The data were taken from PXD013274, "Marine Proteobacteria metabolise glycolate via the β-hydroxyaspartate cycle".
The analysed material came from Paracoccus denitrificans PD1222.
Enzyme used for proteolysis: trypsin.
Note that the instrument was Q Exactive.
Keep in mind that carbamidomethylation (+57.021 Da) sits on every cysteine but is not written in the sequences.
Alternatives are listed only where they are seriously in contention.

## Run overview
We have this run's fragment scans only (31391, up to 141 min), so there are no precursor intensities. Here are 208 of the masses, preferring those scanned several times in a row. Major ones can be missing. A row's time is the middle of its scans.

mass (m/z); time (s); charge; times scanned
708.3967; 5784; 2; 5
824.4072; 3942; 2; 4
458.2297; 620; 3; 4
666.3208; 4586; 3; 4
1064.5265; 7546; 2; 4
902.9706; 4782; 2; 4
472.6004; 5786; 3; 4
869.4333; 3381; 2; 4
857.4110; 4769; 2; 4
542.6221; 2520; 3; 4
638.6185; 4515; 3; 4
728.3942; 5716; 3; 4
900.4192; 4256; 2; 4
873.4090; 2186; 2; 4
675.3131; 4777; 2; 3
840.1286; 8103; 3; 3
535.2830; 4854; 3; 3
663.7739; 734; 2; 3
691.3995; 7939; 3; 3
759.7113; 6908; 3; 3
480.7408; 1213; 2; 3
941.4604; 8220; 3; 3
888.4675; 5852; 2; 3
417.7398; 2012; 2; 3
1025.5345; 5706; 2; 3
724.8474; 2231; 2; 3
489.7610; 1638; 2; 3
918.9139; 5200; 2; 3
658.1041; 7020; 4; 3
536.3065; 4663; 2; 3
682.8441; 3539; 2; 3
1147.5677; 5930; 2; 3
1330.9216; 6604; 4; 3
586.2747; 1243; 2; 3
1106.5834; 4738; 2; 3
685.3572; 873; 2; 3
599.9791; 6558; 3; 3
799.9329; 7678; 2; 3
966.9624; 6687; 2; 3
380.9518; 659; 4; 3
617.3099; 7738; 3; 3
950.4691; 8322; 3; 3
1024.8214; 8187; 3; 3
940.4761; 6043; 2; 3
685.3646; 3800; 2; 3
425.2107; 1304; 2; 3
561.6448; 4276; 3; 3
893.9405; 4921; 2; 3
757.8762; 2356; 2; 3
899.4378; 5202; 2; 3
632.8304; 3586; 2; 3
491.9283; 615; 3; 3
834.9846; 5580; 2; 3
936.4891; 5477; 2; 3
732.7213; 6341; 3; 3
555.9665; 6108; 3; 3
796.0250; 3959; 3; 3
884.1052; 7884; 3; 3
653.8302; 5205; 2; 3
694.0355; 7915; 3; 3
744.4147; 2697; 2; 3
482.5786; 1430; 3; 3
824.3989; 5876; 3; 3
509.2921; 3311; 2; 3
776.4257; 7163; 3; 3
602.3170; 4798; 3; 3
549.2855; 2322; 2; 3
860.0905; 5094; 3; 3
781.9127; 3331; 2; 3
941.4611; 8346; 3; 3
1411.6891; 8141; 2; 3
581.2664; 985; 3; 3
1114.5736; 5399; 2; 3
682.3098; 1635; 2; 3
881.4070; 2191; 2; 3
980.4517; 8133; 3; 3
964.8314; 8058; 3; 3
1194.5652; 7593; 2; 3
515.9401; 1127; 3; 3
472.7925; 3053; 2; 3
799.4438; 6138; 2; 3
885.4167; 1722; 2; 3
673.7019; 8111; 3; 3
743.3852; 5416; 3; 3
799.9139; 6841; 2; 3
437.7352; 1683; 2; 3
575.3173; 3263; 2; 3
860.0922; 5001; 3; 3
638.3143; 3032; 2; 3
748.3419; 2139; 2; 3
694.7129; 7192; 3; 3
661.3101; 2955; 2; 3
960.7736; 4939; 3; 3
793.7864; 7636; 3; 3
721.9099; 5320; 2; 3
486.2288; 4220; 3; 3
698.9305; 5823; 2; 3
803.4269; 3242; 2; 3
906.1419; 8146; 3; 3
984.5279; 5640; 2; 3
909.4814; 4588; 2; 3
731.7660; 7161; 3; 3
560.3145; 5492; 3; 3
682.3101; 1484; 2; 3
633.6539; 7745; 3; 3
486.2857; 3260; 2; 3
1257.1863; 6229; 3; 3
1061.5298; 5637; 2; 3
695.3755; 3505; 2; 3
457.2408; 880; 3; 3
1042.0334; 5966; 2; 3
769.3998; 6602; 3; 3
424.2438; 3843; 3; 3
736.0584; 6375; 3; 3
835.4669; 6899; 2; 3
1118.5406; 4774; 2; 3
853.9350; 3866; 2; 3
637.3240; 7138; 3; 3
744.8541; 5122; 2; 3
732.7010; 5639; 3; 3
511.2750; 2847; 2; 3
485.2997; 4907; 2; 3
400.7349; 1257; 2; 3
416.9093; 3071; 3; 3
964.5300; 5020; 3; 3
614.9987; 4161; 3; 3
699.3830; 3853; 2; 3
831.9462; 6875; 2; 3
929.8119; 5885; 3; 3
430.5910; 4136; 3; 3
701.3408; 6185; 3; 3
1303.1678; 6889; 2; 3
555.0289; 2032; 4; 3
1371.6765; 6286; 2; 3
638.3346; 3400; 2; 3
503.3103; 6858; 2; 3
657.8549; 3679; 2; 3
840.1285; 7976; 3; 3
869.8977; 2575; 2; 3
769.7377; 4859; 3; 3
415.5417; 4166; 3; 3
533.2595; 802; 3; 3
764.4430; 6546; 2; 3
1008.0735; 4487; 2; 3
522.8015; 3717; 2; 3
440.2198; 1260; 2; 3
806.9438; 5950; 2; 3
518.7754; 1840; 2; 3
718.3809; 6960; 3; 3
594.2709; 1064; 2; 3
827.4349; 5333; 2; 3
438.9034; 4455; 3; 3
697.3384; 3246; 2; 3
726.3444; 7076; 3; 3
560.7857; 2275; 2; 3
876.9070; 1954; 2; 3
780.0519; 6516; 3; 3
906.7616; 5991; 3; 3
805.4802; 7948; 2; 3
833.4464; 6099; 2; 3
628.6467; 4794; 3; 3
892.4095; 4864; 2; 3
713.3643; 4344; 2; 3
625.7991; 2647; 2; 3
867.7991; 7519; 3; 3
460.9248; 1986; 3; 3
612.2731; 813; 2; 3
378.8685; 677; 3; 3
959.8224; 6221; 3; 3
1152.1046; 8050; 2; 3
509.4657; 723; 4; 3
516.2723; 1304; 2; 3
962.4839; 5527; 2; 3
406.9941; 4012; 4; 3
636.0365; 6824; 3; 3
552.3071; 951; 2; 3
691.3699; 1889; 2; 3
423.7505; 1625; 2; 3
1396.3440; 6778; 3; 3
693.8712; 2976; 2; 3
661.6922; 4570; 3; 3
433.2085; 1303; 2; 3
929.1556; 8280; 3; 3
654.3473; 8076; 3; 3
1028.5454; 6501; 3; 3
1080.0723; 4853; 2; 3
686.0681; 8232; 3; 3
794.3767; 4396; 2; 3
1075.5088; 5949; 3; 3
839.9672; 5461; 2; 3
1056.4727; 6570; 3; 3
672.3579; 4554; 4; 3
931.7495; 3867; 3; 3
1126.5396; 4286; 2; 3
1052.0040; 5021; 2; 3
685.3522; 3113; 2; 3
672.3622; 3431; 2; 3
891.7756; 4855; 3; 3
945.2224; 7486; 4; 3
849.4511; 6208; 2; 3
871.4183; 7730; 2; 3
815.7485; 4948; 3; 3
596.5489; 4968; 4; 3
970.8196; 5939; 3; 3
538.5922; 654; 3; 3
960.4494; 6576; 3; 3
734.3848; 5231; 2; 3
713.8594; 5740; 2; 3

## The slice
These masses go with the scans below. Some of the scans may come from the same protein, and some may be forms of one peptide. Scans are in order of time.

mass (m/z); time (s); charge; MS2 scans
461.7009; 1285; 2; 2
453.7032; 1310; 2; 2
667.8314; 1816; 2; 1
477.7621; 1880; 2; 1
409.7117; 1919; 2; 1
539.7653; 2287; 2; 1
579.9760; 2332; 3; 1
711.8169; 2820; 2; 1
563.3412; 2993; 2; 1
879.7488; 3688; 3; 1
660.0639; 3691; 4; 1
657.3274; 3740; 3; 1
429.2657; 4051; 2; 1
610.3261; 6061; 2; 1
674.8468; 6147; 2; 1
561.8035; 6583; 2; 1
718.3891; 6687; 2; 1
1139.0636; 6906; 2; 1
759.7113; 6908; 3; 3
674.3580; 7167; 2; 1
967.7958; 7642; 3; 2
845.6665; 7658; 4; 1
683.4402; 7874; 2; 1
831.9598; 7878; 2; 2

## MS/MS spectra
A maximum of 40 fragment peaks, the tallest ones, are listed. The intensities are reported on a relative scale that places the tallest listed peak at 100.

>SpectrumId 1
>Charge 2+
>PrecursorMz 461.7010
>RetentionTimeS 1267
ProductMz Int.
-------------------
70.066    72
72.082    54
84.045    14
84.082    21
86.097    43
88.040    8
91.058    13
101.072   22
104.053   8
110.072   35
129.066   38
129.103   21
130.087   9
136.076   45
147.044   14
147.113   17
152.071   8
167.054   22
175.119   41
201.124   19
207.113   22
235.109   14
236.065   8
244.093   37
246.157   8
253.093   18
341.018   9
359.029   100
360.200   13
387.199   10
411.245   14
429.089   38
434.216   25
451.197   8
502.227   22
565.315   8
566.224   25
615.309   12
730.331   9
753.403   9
Potential peptides:
  AGDLDEM[+15.9949]R (confident, 99%)
Fragment matches: 86.097 immonium L/I, 175.119 y1, 129.066 b2, 244.093 b3, 566.224 y4, 502.227 y4-CH4SO, 101.072 a2, 84.045 immonium E-H2O, 615.309 y5-CH4SO, 387.199 y3-CH4SO, 451.197 y3, 88.040 immonium D, 104.053 immonium M

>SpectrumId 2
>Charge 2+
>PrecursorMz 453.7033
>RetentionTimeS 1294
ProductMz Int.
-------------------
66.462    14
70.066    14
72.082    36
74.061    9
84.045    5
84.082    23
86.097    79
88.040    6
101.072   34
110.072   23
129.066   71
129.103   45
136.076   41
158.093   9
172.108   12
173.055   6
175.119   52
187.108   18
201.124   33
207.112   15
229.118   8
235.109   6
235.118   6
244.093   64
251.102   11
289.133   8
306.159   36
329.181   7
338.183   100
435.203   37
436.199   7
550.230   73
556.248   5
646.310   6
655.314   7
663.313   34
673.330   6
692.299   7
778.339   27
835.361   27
Compared with scan 1, this peptide measures about 16.00 Da lighter. Recurring here: scan 1's b2, b3 and y1. Moved by the same mass: scan 1's y3 to 435.203, y4 to 550.230.
Potential peptides:
  AGDLDEMR (confident, 99%)
Fragment matches: 86.097 immonium L/I, 550.230 y4, 129.066 b2, 244.093 b3, 175.119 y1, 435.203 y3, 306.159 y2, 663.313 y5, 101.072 a2, 201.124 internal DL-CO, 778.339 y6, 835.361 y7, 158.093 y1-NH3, 289.133 y2-NH3, 229.118 internal DL, 173.055 internal GD, 88.040 immonium D, 84.045 immonium E-H2O

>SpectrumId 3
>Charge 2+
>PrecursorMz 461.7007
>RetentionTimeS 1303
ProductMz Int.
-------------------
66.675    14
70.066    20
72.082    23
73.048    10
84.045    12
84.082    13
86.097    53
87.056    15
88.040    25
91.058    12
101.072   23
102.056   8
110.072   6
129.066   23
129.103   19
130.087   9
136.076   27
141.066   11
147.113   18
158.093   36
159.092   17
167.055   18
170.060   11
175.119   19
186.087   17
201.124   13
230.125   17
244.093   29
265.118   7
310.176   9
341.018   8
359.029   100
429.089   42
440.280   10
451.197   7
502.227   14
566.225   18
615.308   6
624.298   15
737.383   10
The same precursor as scan 1. Recurring here: scan 1's b2, b3, y1, y3 and y4.
Potential peptides:
  AGDLDEM[+15.9949]R (confident, 99%)
Fragment matches: 86.097 immonium L/I, 158.093 y1-NH3, 244.093 b3, 88.040 immonium D, 101.072 a2, 129.066 b2, 175.119 y1, 566.225 y4, 502.227 y4-CH4SO, 84.045 immonium E-H2O, 102.056 immonium E, 451.197 y3, 615.308 y5-CH4SO

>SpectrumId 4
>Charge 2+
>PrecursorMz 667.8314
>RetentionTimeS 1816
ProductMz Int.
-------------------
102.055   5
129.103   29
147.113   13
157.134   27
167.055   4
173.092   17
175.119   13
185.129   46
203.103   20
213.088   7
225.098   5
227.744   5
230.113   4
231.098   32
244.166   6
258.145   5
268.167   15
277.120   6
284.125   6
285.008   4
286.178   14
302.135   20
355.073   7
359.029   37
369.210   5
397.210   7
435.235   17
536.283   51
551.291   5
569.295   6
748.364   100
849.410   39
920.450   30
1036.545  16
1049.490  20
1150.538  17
Potential peptides:
  LATEATPDTPYR (confident, 99%)
Fragment matches: 748.364 y6, 536.283 y4, 185.129 b2, 849.410 y7, 231.098 internal TE, 920.450 y8, 157.134 a2, 1049.490 y9, 302.135 internal ATE, 203.103 internal TE-CO, 173.092 internal AT, 1150.538 y10, 435.235 y3, 268.167 b3-H2O, 286.178 b3, 175.119 y1, 213.088 internal PD, 397.210 b4-H2O, 284.125 internal ATE-H2O, 569.295 b6-H2O, 102.055 immonium E

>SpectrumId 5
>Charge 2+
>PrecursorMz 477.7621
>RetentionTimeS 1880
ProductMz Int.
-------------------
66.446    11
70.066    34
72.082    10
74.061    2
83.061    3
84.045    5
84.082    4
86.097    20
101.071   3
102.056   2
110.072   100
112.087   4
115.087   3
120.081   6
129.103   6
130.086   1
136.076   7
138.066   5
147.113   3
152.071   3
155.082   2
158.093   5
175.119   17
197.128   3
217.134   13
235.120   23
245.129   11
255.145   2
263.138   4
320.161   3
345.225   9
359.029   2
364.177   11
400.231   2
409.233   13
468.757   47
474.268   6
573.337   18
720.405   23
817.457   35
Potential peptides:
  HPFVEGLR (confident, 99%)
Fragment matches: 110.072 immonium H, 468.757 precursor-H2O^2+, 817.457 y7, 70.066 immonium P, 235.120 b2, 720.405 y6, 86.097 immonium L/I, 573.337 y5, 175.119 y1, 409.233 y7^2+, 217.134 internal PF-CO, 364.177 b3-H2O, 245.129 internal PF, 72.082 immonium V, 345.225 y3, 120.081 immonium F, 474.268 y4, 158.093 y1-NH3, 84.045 immonium E-H2O, 112.087 immonium R-NH3, 400.231 y7-H2O^2+, 102.056 immonium E

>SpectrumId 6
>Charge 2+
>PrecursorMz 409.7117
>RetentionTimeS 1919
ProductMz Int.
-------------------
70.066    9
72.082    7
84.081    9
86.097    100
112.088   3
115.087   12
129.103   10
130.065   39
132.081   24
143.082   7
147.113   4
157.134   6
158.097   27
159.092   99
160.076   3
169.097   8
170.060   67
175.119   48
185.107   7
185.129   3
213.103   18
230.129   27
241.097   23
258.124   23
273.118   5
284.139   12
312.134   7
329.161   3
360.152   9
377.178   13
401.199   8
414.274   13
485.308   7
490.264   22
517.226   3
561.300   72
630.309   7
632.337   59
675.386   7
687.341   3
Potential peptides:
  WAALSDR (confident, 99%)
Fragment matches: 86.097 immonium L/I, 159.092 immonium W, 561.300 y5, 632.337 y6, 175.119 y1, 230.129 a2, 258.124 b2, 490.264 y4, 377.178 y3, 115.087 internal AA-CO, 360.152 y3-NH3, 401.199 precursor-NH3^2+, 143.082 internal AA, 157.134 internal AL-CO, 273.118 y2-NH3, 185.129 internal AL, 329.161 b3, 112.088 immonium R-NH3
Likely co-fragmented peptide: KDSGELIAPAVK (3+), giving 147.113 y1, 414.274 y4, 485.308 y5, 517.226 b5, 630.309 b6

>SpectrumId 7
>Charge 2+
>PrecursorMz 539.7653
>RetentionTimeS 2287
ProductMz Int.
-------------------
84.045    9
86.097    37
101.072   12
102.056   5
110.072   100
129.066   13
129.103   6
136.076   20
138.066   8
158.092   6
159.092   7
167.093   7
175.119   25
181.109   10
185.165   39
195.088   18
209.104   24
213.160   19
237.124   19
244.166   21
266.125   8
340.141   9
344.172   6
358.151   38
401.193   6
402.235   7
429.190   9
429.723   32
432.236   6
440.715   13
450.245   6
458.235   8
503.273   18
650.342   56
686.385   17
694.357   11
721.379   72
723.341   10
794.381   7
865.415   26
Potential peptides:
  YGHAFAAWR (confident, 99%)
Fragment matches: 110.072 immonium H, 721.379 y6, 650.342 y5, 358.151 b3, 429.723 y7^2+, 175.119 y1, 209.104 internal HA, 136.076 immonium Y, 503.273 y4, 195.088 internal GH, 181.109 internal HA-CO, 429.190 b4, 340.141 b3-H2O, 458.235 y8^2+, 266.125 internal GHA, 159.092 immonium W, 167.093 internal GH-CO, 344.172 y2-NH3, 401.193 a4, 158.092 y1-NH3, 432.236 y3
Likely co-fragmented peptide: LVAASADFAGR (2+), giving 213.160 b2, 450.245 y4, 723.341 y7, 794.381 y8, 865.415 y9

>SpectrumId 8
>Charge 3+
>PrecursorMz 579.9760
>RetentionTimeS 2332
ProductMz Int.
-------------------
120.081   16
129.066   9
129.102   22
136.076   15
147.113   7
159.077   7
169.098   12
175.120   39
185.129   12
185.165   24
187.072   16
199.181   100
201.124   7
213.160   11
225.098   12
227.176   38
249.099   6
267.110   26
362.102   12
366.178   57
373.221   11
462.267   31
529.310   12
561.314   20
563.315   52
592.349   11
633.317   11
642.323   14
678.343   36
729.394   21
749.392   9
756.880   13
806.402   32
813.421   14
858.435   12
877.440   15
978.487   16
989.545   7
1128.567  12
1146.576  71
Potential peptides:
  LLVEHPATAGADTSSLR (confident, 99%)
Fragment matches: 199.181 a2, 1146.576 y12, 366.178 internal VEH, 563.315 y5, 175.120 y1, 227.176 b2, 678.343 y6, 806.402 y8, 462.267 y4, 267.110 internal EH, 185.165 internal LV-CO, 187.072 internal AD, 978.487 y10, 877.440 y9, 642.323 y13^2+, 169.098 internal PA, 1128.567 y12-H2O, 633.317 y13-H2O^2+, 213.160 internal LV, 592.349 b5, 129.066 internal AG, 201.124 internal SL, 159.077 internal AD-CO, 989.545 b10, 249.099 internal EH-H2O

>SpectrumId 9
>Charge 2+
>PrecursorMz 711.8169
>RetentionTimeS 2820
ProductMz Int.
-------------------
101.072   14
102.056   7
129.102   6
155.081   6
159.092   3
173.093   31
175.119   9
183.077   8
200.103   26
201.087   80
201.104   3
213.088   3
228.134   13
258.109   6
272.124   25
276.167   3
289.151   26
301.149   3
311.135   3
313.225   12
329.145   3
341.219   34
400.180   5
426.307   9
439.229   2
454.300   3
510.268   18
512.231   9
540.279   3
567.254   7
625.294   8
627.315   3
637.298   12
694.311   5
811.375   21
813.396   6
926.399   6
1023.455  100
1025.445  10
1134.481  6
Potential peptides:
  AEAQPDWDAYTR (confident, 99%)
Fragment matches: 1023.455 y8, 201.087 b2, 173.093 a2, 200.103 internal AQ, 272.124 b3, 811.375 y6, 510.268 y4, 101.072 immonium Q, 175.119 y1, 512.231 y8^2+, 625.294 y5, 183.077 b2-H2O, 567.254 y9-H2O^2+, 102.056 immonium E, 926.399 y7, 1134.481 y9-NH3, 400.180 b4, 213.088 internal PD, 311.135 internal EAQ-H2O, 159.092 immonium W, 276.167 y2, 329.145 internal EAQ, 439.229 y3

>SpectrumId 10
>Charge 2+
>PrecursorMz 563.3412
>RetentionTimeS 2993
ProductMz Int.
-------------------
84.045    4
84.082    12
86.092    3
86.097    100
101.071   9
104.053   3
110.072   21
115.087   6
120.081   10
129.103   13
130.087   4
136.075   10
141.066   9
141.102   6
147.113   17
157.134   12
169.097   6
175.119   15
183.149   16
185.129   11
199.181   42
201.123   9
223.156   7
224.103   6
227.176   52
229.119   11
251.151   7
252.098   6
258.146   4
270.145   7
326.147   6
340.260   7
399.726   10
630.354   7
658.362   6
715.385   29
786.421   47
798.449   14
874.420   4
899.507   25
Potential peptides:
  ILIAGGAQGIGR (probable, 90%)
Fragment matches: 86.097 immonium L/I, 227.176 b2, 786.421 y9, 199.181 a2, 715.385 y8, 899.507 y10, 175.119 y1, 157.134 internal IA-CO, 185.129 internal IA, 101.071 immonium Q, 340.260 b3, 658.362 y7, 84.045 immonium Q-NH3

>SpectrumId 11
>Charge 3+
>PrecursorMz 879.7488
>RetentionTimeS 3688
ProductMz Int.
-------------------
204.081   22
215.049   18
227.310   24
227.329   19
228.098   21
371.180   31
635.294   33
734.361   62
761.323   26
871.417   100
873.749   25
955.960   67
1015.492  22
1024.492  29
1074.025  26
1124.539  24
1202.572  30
Potential peptides:
  ACSATVHTLLDHEMSLHVQTCAR (probable, 90%)
Fragment matches: 871.417 y7, 955.960 y16^2+, 734.361 y6, 635.294 y5, 1202.572 y10, 1024.492 y17^2+, 1074.025 y18^2+, 873.749 precursor-H2O^3+, 1124.539 y19^2+, 1015.492 y17-H2O^2+, 204.081 a2

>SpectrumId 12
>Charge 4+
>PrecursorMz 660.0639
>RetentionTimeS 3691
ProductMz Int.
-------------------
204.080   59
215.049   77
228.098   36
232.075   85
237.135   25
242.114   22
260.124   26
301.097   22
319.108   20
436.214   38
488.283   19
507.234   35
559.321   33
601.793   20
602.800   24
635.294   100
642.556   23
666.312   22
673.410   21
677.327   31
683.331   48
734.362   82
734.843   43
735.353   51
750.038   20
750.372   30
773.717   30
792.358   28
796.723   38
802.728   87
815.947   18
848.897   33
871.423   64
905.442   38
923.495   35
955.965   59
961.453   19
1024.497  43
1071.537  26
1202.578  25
Same neutral mass as scan 11, in a different charge state and at about the same time. Shared peaks include that scan's y5, y6, y7, y10, y16^2+ and y17^2+.
Potential peptides:
  ACSATVHTLLDHEMSLHVQTCAR (confident, 99%)
Fragment matches: 635.294 y5, 802.728 y21^3+, 232.075 b2, 734.362 y6, 871.423 y7, 204.080 a2, 955.965 y16^2+, 683.331 y17^3+, 734.843 y12^2+, 1024.497 y17^2+, 436.214 y7^2+, 905.442 y15^2+, 507.234 y4, 848.897 y14^2+, 750.372 y19^3+ iso1, 773.717 y20^3+, 792.358 y13^2+, 1071.537 y9, 260.124 internal SAT, 1202.578 y10, 237.135 internal VH, 666.312 y11^2+, 242.114 internal SAT-H2O, 301.097 b3-H2O, 319.108 b3, 601.793 y10^2+, 750.038 y19^3+

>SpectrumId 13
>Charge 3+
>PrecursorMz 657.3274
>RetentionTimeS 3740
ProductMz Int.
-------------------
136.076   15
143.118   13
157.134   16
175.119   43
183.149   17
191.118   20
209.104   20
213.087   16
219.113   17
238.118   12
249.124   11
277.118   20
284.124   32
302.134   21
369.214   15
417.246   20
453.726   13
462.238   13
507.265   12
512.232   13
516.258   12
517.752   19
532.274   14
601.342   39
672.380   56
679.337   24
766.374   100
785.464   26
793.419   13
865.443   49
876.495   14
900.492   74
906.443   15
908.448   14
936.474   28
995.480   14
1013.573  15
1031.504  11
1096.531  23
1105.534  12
Potential peptides:
  AGIHQLNDGQAVSFDLER (confident, 99%)
Fragment matches: 766.374 y6, 865.443 y7, 175.119 y1, 936.474 y8, 679.337 y5, 417.246 y3, 517.752 b10^2+, 906.443 b9, 532.274 y4, 453.726 b9^2+, 1105.534 b11, 507.265 b5
Likely co-fragmented peptide: ETAIDLAANAAVR (2+), giving 302.134 b3, 601.342 y6, 672.380 y7, 785.464 y8, 900.492 y9, 1013.573 y10

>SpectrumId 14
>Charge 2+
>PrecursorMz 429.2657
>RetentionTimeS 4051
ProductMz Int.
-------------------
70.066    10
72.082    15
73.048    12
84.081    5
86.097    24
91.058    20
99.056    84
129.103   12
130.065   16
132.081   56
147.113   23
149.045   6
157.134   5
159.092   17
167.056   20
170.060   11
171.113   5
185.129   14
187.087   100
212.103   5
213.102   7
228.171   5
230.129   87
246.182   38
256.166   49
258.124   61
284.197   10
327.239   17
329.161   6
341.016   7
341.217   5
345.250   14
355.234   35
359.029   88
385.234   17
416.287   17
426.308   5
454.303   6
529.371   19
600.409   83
Potential peptides:
  AWALAVVK (confident, 99%)
Fragment matches: 230.129 a2, 600.409 y6, 258.124 b2, 256.166 internal ALA, 246.182 y2, 355.234 internal ALAV, 86.097 immonium L/I, 147.113 y1, 529.371 y5, 327.239 y3-H2O, 385.234 y7-NH3^2+, 159.092 immonium W, 416.287 y4, 72.082 immonium V, 345.250 y3, 185.129 internal AL, 129.103 y1-H2O, 284.197 internal LAV, 329.161 b3, 171.113 internal AV, 84.081 immonium K-NH3, 157.134 internal AL-CO, 228.171 y2-H2O

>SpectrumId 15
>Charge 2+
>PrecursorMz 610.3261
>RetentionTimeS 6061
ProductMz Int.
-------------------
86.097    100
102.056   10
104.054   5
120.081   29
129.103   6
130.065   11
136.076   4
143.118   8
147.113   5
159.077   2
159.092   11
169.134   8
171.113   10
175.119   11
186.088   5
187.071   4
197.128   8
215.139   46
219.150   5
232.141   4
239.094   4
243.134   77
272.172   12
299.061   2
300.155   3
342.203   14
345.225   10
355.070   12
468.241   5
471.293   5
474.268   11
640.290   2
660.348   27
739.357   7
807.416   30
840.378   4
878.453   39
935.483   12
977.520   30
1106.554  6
Potential peptides:
  LEVAFWELGR (confident, 99%)
Fragment matches: 86.097 immonium L/I, 243.134 b2, 215.139 a2, 878.453 y7, 807.416 y6, 977.520 y8, 120.081 immonium F, 660.348 y5, 342.203 b3, 474.268 y4, 175.119 y1, 159.092 immonium W, 171.113 internal VA, 345.225 y3, 102.056 immonium E, 143.118 internal VA-CO, 1106.554 y9, 232.141 y2, 300.155 internal EVA

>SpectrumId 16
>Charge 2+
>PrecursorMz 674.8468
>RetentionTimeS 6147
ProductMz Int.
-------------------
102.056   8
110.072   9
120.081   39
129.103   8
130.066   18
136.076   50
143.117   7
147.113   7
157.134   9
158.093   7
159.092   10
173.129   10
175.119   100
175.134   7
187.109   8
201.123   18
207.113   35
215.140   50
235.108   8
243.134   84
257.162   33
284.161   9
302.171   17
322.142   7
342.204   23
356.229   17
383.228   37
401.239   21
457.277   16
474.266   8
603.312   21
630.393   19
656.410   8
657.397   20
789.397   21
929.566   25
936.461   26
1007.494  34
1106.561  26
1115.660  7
Relative to scan 15, the neutral mass is about 129.04 Da heavier. Shared peaks include that scan's b2 and b3. Moved by the same mass: that scan's y3 to 474.266 (y4 here), y4 to 603.312 (y5 here), y5 to 789.397 (y6 here), y6 to 936.461 (y7 here), y7 to 1007.494 (y8 here).
Potential peptides:
  LEVAFWELGRE (confident, 99%)
Fragment matches: 243.134 b2, 215.140 a2, 120.081 immonium F, 1007.494 y8, 936.461 y7, 1106.561 y9, 342.204 b3, 603.312 y5, 789.397 y6, 159.092 immonium W, 102.056 immonium E, 474.266 y4

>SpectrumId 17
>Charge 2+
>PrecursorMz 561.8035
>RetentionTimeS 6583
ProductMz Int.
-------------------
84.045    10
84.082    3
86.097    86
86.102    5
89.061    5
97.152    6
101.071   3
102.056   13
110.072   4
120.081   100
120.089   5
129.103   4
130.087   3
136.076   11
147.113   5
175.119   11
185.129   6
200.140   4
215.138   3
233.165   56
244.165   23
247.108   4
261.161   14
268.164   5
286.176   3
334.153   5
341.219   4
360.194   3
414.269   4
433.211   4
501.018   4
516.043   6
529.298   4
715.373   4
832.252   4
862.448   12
Potential peptides:
  FLFWDGLPK (confident, 99%)
Fragment matches: 120.081 immonium F, 86.097 immonium L/I, 233.165 a2, 244.165 y2, 261.161 b2, 862.448 y7, 334.153 internal FW, 268.164 internal GLP, 147.113 y1, 414.269 y4, 529.298 y5, 715.373 y6, 129.103 y1-H2O, 84.082 immonium K-NH3, 130.087 y1-NH3

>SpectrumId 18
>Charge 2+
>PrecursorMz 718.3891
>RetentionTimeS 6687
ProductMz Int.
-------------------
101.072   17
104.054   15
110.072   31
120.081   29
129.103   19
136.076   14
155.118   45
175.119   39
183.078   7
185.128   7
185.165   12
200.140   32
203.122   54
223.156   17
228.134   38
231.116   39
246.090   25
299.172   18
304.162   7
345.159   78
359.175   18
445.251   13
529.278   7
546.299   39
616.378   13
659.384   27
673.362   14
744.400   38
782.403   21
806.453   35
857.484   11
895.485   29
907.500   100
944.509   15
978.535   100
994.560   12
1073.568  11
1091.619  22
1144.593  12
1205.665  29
Potential peptides:
  VMNLATFLTQAAR (confident, 99%)
Fragment matches: 978.535 y9, 907.500 y8, 345.159 b3, 203.122 a2, 546.299 y5, 231.116 b2, 175.119 y1, 228.134 internal NL, 806.453 y7, 200.140 internal NL-CO, 1205.665 y11, 120.081 immonium F, 659.384 y6, 246.090 internal MN, 1091.619 y10, 359.175 internal MNL, 299.172 internal NLA, 101.072 immonium Q, 104.054 immonium M, 445.251 y4, 529.278 b5, 185.128 internal LA

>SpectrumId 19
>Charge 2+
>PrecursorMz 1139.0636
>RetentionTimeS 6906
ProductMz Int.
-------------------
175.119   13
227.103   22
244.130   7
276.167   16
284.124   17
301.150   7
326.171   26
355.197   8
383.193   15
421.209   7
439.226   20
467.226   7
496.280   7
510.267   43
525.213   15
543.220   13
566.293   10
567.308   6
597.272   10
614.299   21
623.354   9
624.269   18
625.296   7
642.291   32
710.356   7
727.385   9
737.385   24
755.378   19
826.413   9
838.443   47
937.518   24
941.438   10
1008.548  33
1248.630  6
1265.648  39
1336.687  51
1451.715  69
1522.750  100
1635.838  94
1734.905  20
Potential peptides:
  AGMGPEVLADAQEAVTNIAYTR (confident, 99%)
Fragment matches: 1522.750 y14, 1635.838 y15, 1451.715 y13, 1336.687 y12, 838.443 y7, 510.267 y4, 1265.648 y11, 1008.548 y9, 642.291 b7, 326.171 internal PEV, 937.518 y8, 227.103 internal PE, 614.299 a7, 1734.905 y16, 439.226 y3, 755.378 b8, 284.124 internal GPE, 276.167 y2, 383.193 internal GPEV, 525.213 b6-H2O, 543.220 b6, 175.119 y1, 941.438 b10, 727.385 a8, 826.413 b9, 623.354 y5, 1248.630 y11-NH3

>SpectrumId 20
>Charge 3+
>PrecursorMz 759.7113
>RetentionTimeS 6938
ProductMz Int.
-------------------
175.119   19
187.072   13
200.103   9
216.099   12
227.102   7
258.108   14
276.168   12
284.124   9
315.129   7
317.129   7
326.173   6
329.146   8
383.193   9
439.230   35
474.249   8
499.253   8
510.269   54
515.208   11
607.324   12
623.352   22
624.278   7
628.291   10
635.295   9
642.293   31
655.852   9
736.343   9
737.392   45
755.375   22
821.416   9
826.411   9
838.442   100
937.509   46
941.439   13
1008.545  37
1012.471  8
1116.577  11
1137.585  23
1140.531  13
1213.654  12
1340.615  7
The same neutral mass as scan 19, in a different charge state. Shared peaks include that scan's y1, y2, y3, y4, y5, y7, y8 and y9.
Potential peptides:
  AGMGPEVLADAQEAVTNIAYTR (confident, 99%)
Fragment matches: 838.442 y7, 510.269 y4, 937.509 y8, 737.392 y6, 1008.545 y9, 439.230 y3, 642.293 b7, 1137.585 y10, 623.352 y5, 755.375 b8, 175.119 y1, 258.108 internal QE, 941.439 b10, 187.072 internal AD, 1140.531 b12, 216.099 internal TN, 276.168 y2, 826.411 b9, 383.193 internal GPEV, 284.124 internal GPE, 200.103 internal AQ, 821.416 y7-NH3, 1012.471 b11, 329.146 internal AQE, 227.102 internal PE, 317.129 b4, 315.129 internal DAQ, 1340.615 b14, 624.278 b7-H2O, 326.173 internal PEV

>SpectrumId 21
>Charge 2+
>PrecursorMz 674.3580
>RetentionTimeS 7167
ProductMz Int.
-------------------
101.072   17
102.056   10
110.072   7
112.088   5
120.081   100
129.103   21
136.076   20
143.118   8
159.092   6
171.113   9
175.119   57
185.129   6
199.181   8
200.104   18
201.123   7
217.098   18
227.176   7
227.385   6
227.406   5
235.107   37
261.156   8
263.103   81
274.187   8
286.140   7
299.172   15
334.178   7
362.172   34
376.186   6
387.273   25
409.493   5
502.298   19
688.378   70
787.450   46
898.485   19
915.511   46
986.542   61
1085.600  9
Potential peptides:
  FDVAQVWDLVR (confident, 99%)
Fragment matches: 120.081 immonium F, 263.103 b2, 688.378 y5, 986.542 y8, 175.119 y1, 915.511 y7, 787.450 y6, 235.107 a2, 362.172 b3, 387.273 y3, 898.485 y7-NH3, 502.298 y4, 200.104 internal AQ, 101.072 immonium Q, 299.172 internal VAQ, 1085.600 y9, 171.113 internal VA, 143.118 internal VA-CO, 274.187 y2, 334.178 a3, 286.140 internal DVA, 159.092 immonium W, 112.088 immonium R-NH3

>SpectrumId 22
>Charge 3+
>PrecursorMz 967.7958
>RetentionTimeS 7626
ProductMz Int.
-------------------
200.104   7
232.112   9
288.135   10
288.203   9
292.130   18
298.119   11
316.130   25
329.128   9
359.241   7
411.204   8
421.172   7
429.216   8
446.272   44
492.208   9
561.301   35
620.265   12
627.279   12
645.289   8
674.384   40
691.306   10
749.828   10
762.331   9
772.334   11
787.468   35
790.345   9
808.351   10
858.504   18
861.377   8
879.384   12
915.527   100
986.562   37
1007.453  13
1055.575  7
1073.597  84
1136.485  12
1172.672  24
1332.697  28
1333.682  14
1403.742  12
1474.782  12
Potential peptides:
  EWIDTYAGAEYQAACVSAGALLDSAIR (confident, 99%)
Fragment matches: 915.527 y9, 1073.597 y11, 446.272 y4, 674.384 y6, 986.562 y10, 787.468 y7, 561.301 y5, 1332.697 y13, 316.130 b2, 1172.672 y12, 858.504 y8, 292.130 internal YQ, 1007.453 b9, 1403.742 y14, 879.384 b7, 627.279 b5-H2O, 1474.782 y15, 1136.485 b10, 298.119 b2-H2O, 288.135 a2, 808.351 b6, 790.345 b6-H2O, 288.203 y2, 492.208 internal AEYQ, 861.377 b7-H2O, 645.289 b5, 411.204 b3-H2O, 429.216 b3, 421.172 internal EYQ, 359.241 y3, 1055.575 y11-H2O, 200.104 internal QA

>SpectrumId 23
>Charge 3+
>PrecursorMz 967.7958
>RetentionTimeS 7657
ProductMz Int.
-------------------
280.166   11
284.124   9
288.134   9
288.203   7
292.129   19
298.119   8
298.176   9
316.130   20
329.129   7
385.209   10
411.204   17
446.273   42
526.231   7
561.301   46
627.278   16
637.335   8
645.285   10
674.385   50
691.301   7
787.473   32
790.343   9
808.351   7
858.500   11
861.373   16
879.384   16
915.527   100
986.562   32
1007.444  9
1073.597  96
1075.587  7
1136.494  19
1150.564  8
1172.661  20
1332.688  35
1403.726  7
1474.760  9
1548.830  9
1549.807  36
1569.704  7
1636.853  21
Same precursor as scan 22. The peaks in common include that scan's y8, y9, y10, y11, y12, y13, y14 and y15.
Potential peptides:
  EWIDTYAGAEYQAACVSAGALLDSAIR (confident, 99%)
Fragment matches: 915.527 y9, 1073.597 y11, 674.385 y6, 561.301 y5, 446.273 y4, 1332.688 y13, 787.473 y7, 986.562 y10, 1172.661 y12, 316.130 b2, 1136.494 b10, 292.129 internal YQ, 411.204 b3-H2O, 861.373 b7-H2O, 627.278 b5-H2O, 879.384 b7, 858.500 y8, 645.285 b5, 1474.760 y15, 288.134 a2, 790.343 b6-H2O, 1007.444 b9, 298.119 b2-H2O, 1569.704 b14, 1403.726 y14, 526.231 b4-H2O, 808.351 b6, 288.203 y2

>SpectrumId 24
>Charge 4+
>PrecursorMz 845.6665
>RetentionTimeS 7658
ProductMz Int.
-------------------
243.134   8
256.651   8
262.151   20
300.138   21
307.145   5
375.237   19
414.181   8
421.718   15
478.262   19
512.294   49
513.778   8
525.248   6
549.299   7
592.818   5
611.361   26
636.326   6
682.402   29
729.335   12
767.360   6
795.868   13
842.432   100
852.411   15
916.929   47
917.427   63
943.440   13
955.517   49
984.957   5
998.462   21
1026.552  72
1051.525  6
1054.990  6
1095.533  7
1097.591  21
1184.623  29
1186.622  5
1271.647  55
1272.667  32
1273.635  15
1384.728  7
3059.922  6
Potential peptides:
  PMANSLDAVSDRDFALEYLSSAAICAVHLSR (probable, 90%)
Fragment matches: 842.432 y7, 1026.552 y9, 917.427 b17^2+ iso1, 1271.647 y12, 955.517 y8, 512.294 y4, 916.929 b17^2+, 682.402 y6, 1184.623 y11, 611.361 y5, 300.138 b3, 1097.591 y10, 998.462 b18^2+, 262.151 y2, 375.237 y3, 478.262 y8^2+, 852.411 b16^2+, 421.718 y7^2+, 795.868 b15^2+, 513.778 y9^2+, 414.181 b4, 256.651 y4^2+, 243.134 internal LE, 1384.728 y13, 549.299 y10^2+, 636.326 y12^2+, 592.818 y11^2+

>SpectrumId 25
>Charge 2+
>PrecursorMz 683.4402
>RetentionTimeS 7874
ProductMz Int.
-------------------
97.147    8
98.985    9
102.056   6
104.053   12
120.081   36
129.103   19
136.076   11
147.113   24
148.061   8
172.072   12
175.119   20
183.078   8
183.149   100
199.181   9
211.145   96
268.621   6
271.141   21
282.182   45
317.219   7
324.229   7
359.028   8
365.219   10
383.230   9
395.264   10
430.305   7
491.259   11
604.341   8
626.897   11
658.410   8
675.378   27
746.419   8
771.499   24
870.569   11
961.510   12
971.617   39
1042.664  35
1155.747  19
Potential peptides:
  IPLATVIEVLAVK (confident, 99%)
Fragment matches: 183.149 a2, 211.145 b2, 282.182 internal PLA, 971.617 y9, 1042.664 y10, 147.113 y1, 771.499 y7, 129.103 y1-H2O, 1155.747 y11, 626.897 y12^2+, 870.569 y8, 395.264 b4, 383.230 internal PLAT, 658.410 y6, 324.229 b3, 317.219 y3, 430.305 y4, 102.056 immonium E

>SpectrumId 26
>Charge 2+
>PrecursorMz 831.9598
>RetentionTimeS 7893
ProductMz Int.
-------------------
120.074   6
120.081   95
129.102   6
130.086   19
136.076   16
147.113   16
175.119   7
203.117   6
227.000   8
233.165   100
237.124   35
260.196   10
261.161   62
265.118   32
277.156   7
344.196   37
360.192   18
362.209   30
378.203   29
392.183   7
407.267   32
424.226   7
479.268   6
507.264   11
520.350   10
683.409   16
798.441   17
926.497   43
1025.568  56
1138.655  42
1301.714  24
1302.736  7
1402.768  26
Potential peptides:
  FLTYLVQDYLFLK (confident, 99%)
Fragment matches: 233.165 a2, 120.081 immonium F, 261.161 b2, 1025.568 y8, 926.497 y7, 1138.655 y9, 344.196 b3-H2O, 237.124 internal TY-CO, 265.118 internal TY, 407.267 y3, 362.209 b3, 378.203 internal LTY, 1402.768 y11, 1301.714 y10, 130.086 y1-NH3, 360.192 internal LTY-H2O, 798.441 y6, 147.113 y1, 136.076 immonium Y, 683.409 y5, 507.264 b4-H2O, 260.196 y2, 520.350 y4, 424.226 internal YLF, 277.156 internal YL, 392.183 internal DYL, 129.102 y1-H2O

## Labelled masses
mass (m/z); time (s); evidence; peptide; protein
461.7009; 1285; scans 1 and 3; AGDLDEM[+15.9949]R; Aminopyrimidine aminohydrolase (A1AY08)
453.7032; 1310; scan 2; AGDLDEMR; Aminopyrimidine aminohydrolase (A1AY08)
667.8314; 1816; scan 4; LATEATPDTPYR; Aminopyrimidine aminohydrolase (A1AY08)
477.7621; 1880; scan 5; HPFVEGLR; Aminopyrimidine aminohydrolase (A1AY08)
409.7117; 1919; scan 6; WAALSDR; Aminopyrimidine aminohydrolase (A1AY08)
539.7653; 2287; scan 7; YGHAFAAWR; Aminopyrimidine aminohydrolase (A1AY08)
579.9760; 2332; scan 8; LLVEHPATAGADTSSLR; AMP-dependent synthetase and ligase (A1BBI7)
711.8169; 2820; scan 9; AEAQPDWDAYTR; Aminopyrimidine aminohydrolase (A1AY08)
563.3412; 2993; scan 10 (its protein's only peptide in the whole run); ILIAGGAQGIGR; Short-chain dehydrogenase/reductase SDR (A1BC68) (rests on one peptide)
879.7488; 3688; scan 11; ACSATVHTLLDHEMSLHVQTCAR; Aminopyrimidine aminohydrolase (A1AY08)
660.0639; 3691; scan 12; ACSATVHTLLDHEMSLHVQTCAR; Aminopyrimidine aminohydrolase (A1AY08)
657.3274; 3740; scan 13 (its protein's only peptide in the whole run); AGIHQLNDGQAVSFDLER; Cold-shock DNA-binding protein family (A1B3R3) (rests on one peptide)
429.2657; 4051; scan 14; AWALAVVK; Aminopyrimidine aminohydrolase (A1AY08)
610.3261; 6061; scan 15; LEVAFWELGR; Aminopyrimidine aminohydrolase (A1AY08)
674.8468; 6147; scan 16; LEVAFWELGRE; Aminopyrimidine aminohydrolase (A1AY08)
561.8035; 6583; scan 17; FLFWDGLPK; AMP-dependent synthetase and ligase (A1BBI7)
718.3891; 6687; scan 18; VMNLATFLTQAAR; AMP-dependent synthetase and ligase (A1BBI7)
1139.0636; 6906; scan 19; AGMGPEVLADAQEAVTNIAYTR; Aminopyrimidine aminohydrolase (A1AY08)
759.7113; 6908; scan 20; AGMGPEVLADAQEAVTNIAYTR; Aminopyrimidine aminohydrolase (A1AY08)
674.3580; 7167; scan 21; FDVAQVWDLVR; AMP-dependent synthetase and ligase (A1BBI7)
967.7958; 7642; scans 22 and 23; EWIDTYAGAEYQAACVSAGALLDSAIR; Aminopyrimidine aminohydrolase (A1AY08)
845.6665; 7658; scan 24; PMANSLDAVSDRDFALEYLSSAAICAVHLSR; -
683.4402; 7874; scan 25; IPLATVIEVLAVK; Transport system permease protein (A1B1R8)
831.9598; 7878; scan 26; FLTYLVQDYLFLK; Aminopyrimidine aminohydrolase (A1AY08)

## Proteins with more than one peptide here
- Scans 1, 2, 3, 4, 5, 6, 7, 9, 11, 12, 14, 15, 16, 19, 20, 22, 23 and 26: 13 peptides of Aminopyrimidine aminohydrolase (Pden_0035, A1AY08). These scans cover residues 4-32, 41-53, 58-118, 150-188, 201-207 and 214-224 of its 224 residues.
- Scans 8, 17, 18 and 21: 4 peptides of AMP-dependent synthetase and ligase (Pden_4820, A1BBI7). These scans cover residues 19-31, 249-259, 275-291 and 499-507 of its 533 residues.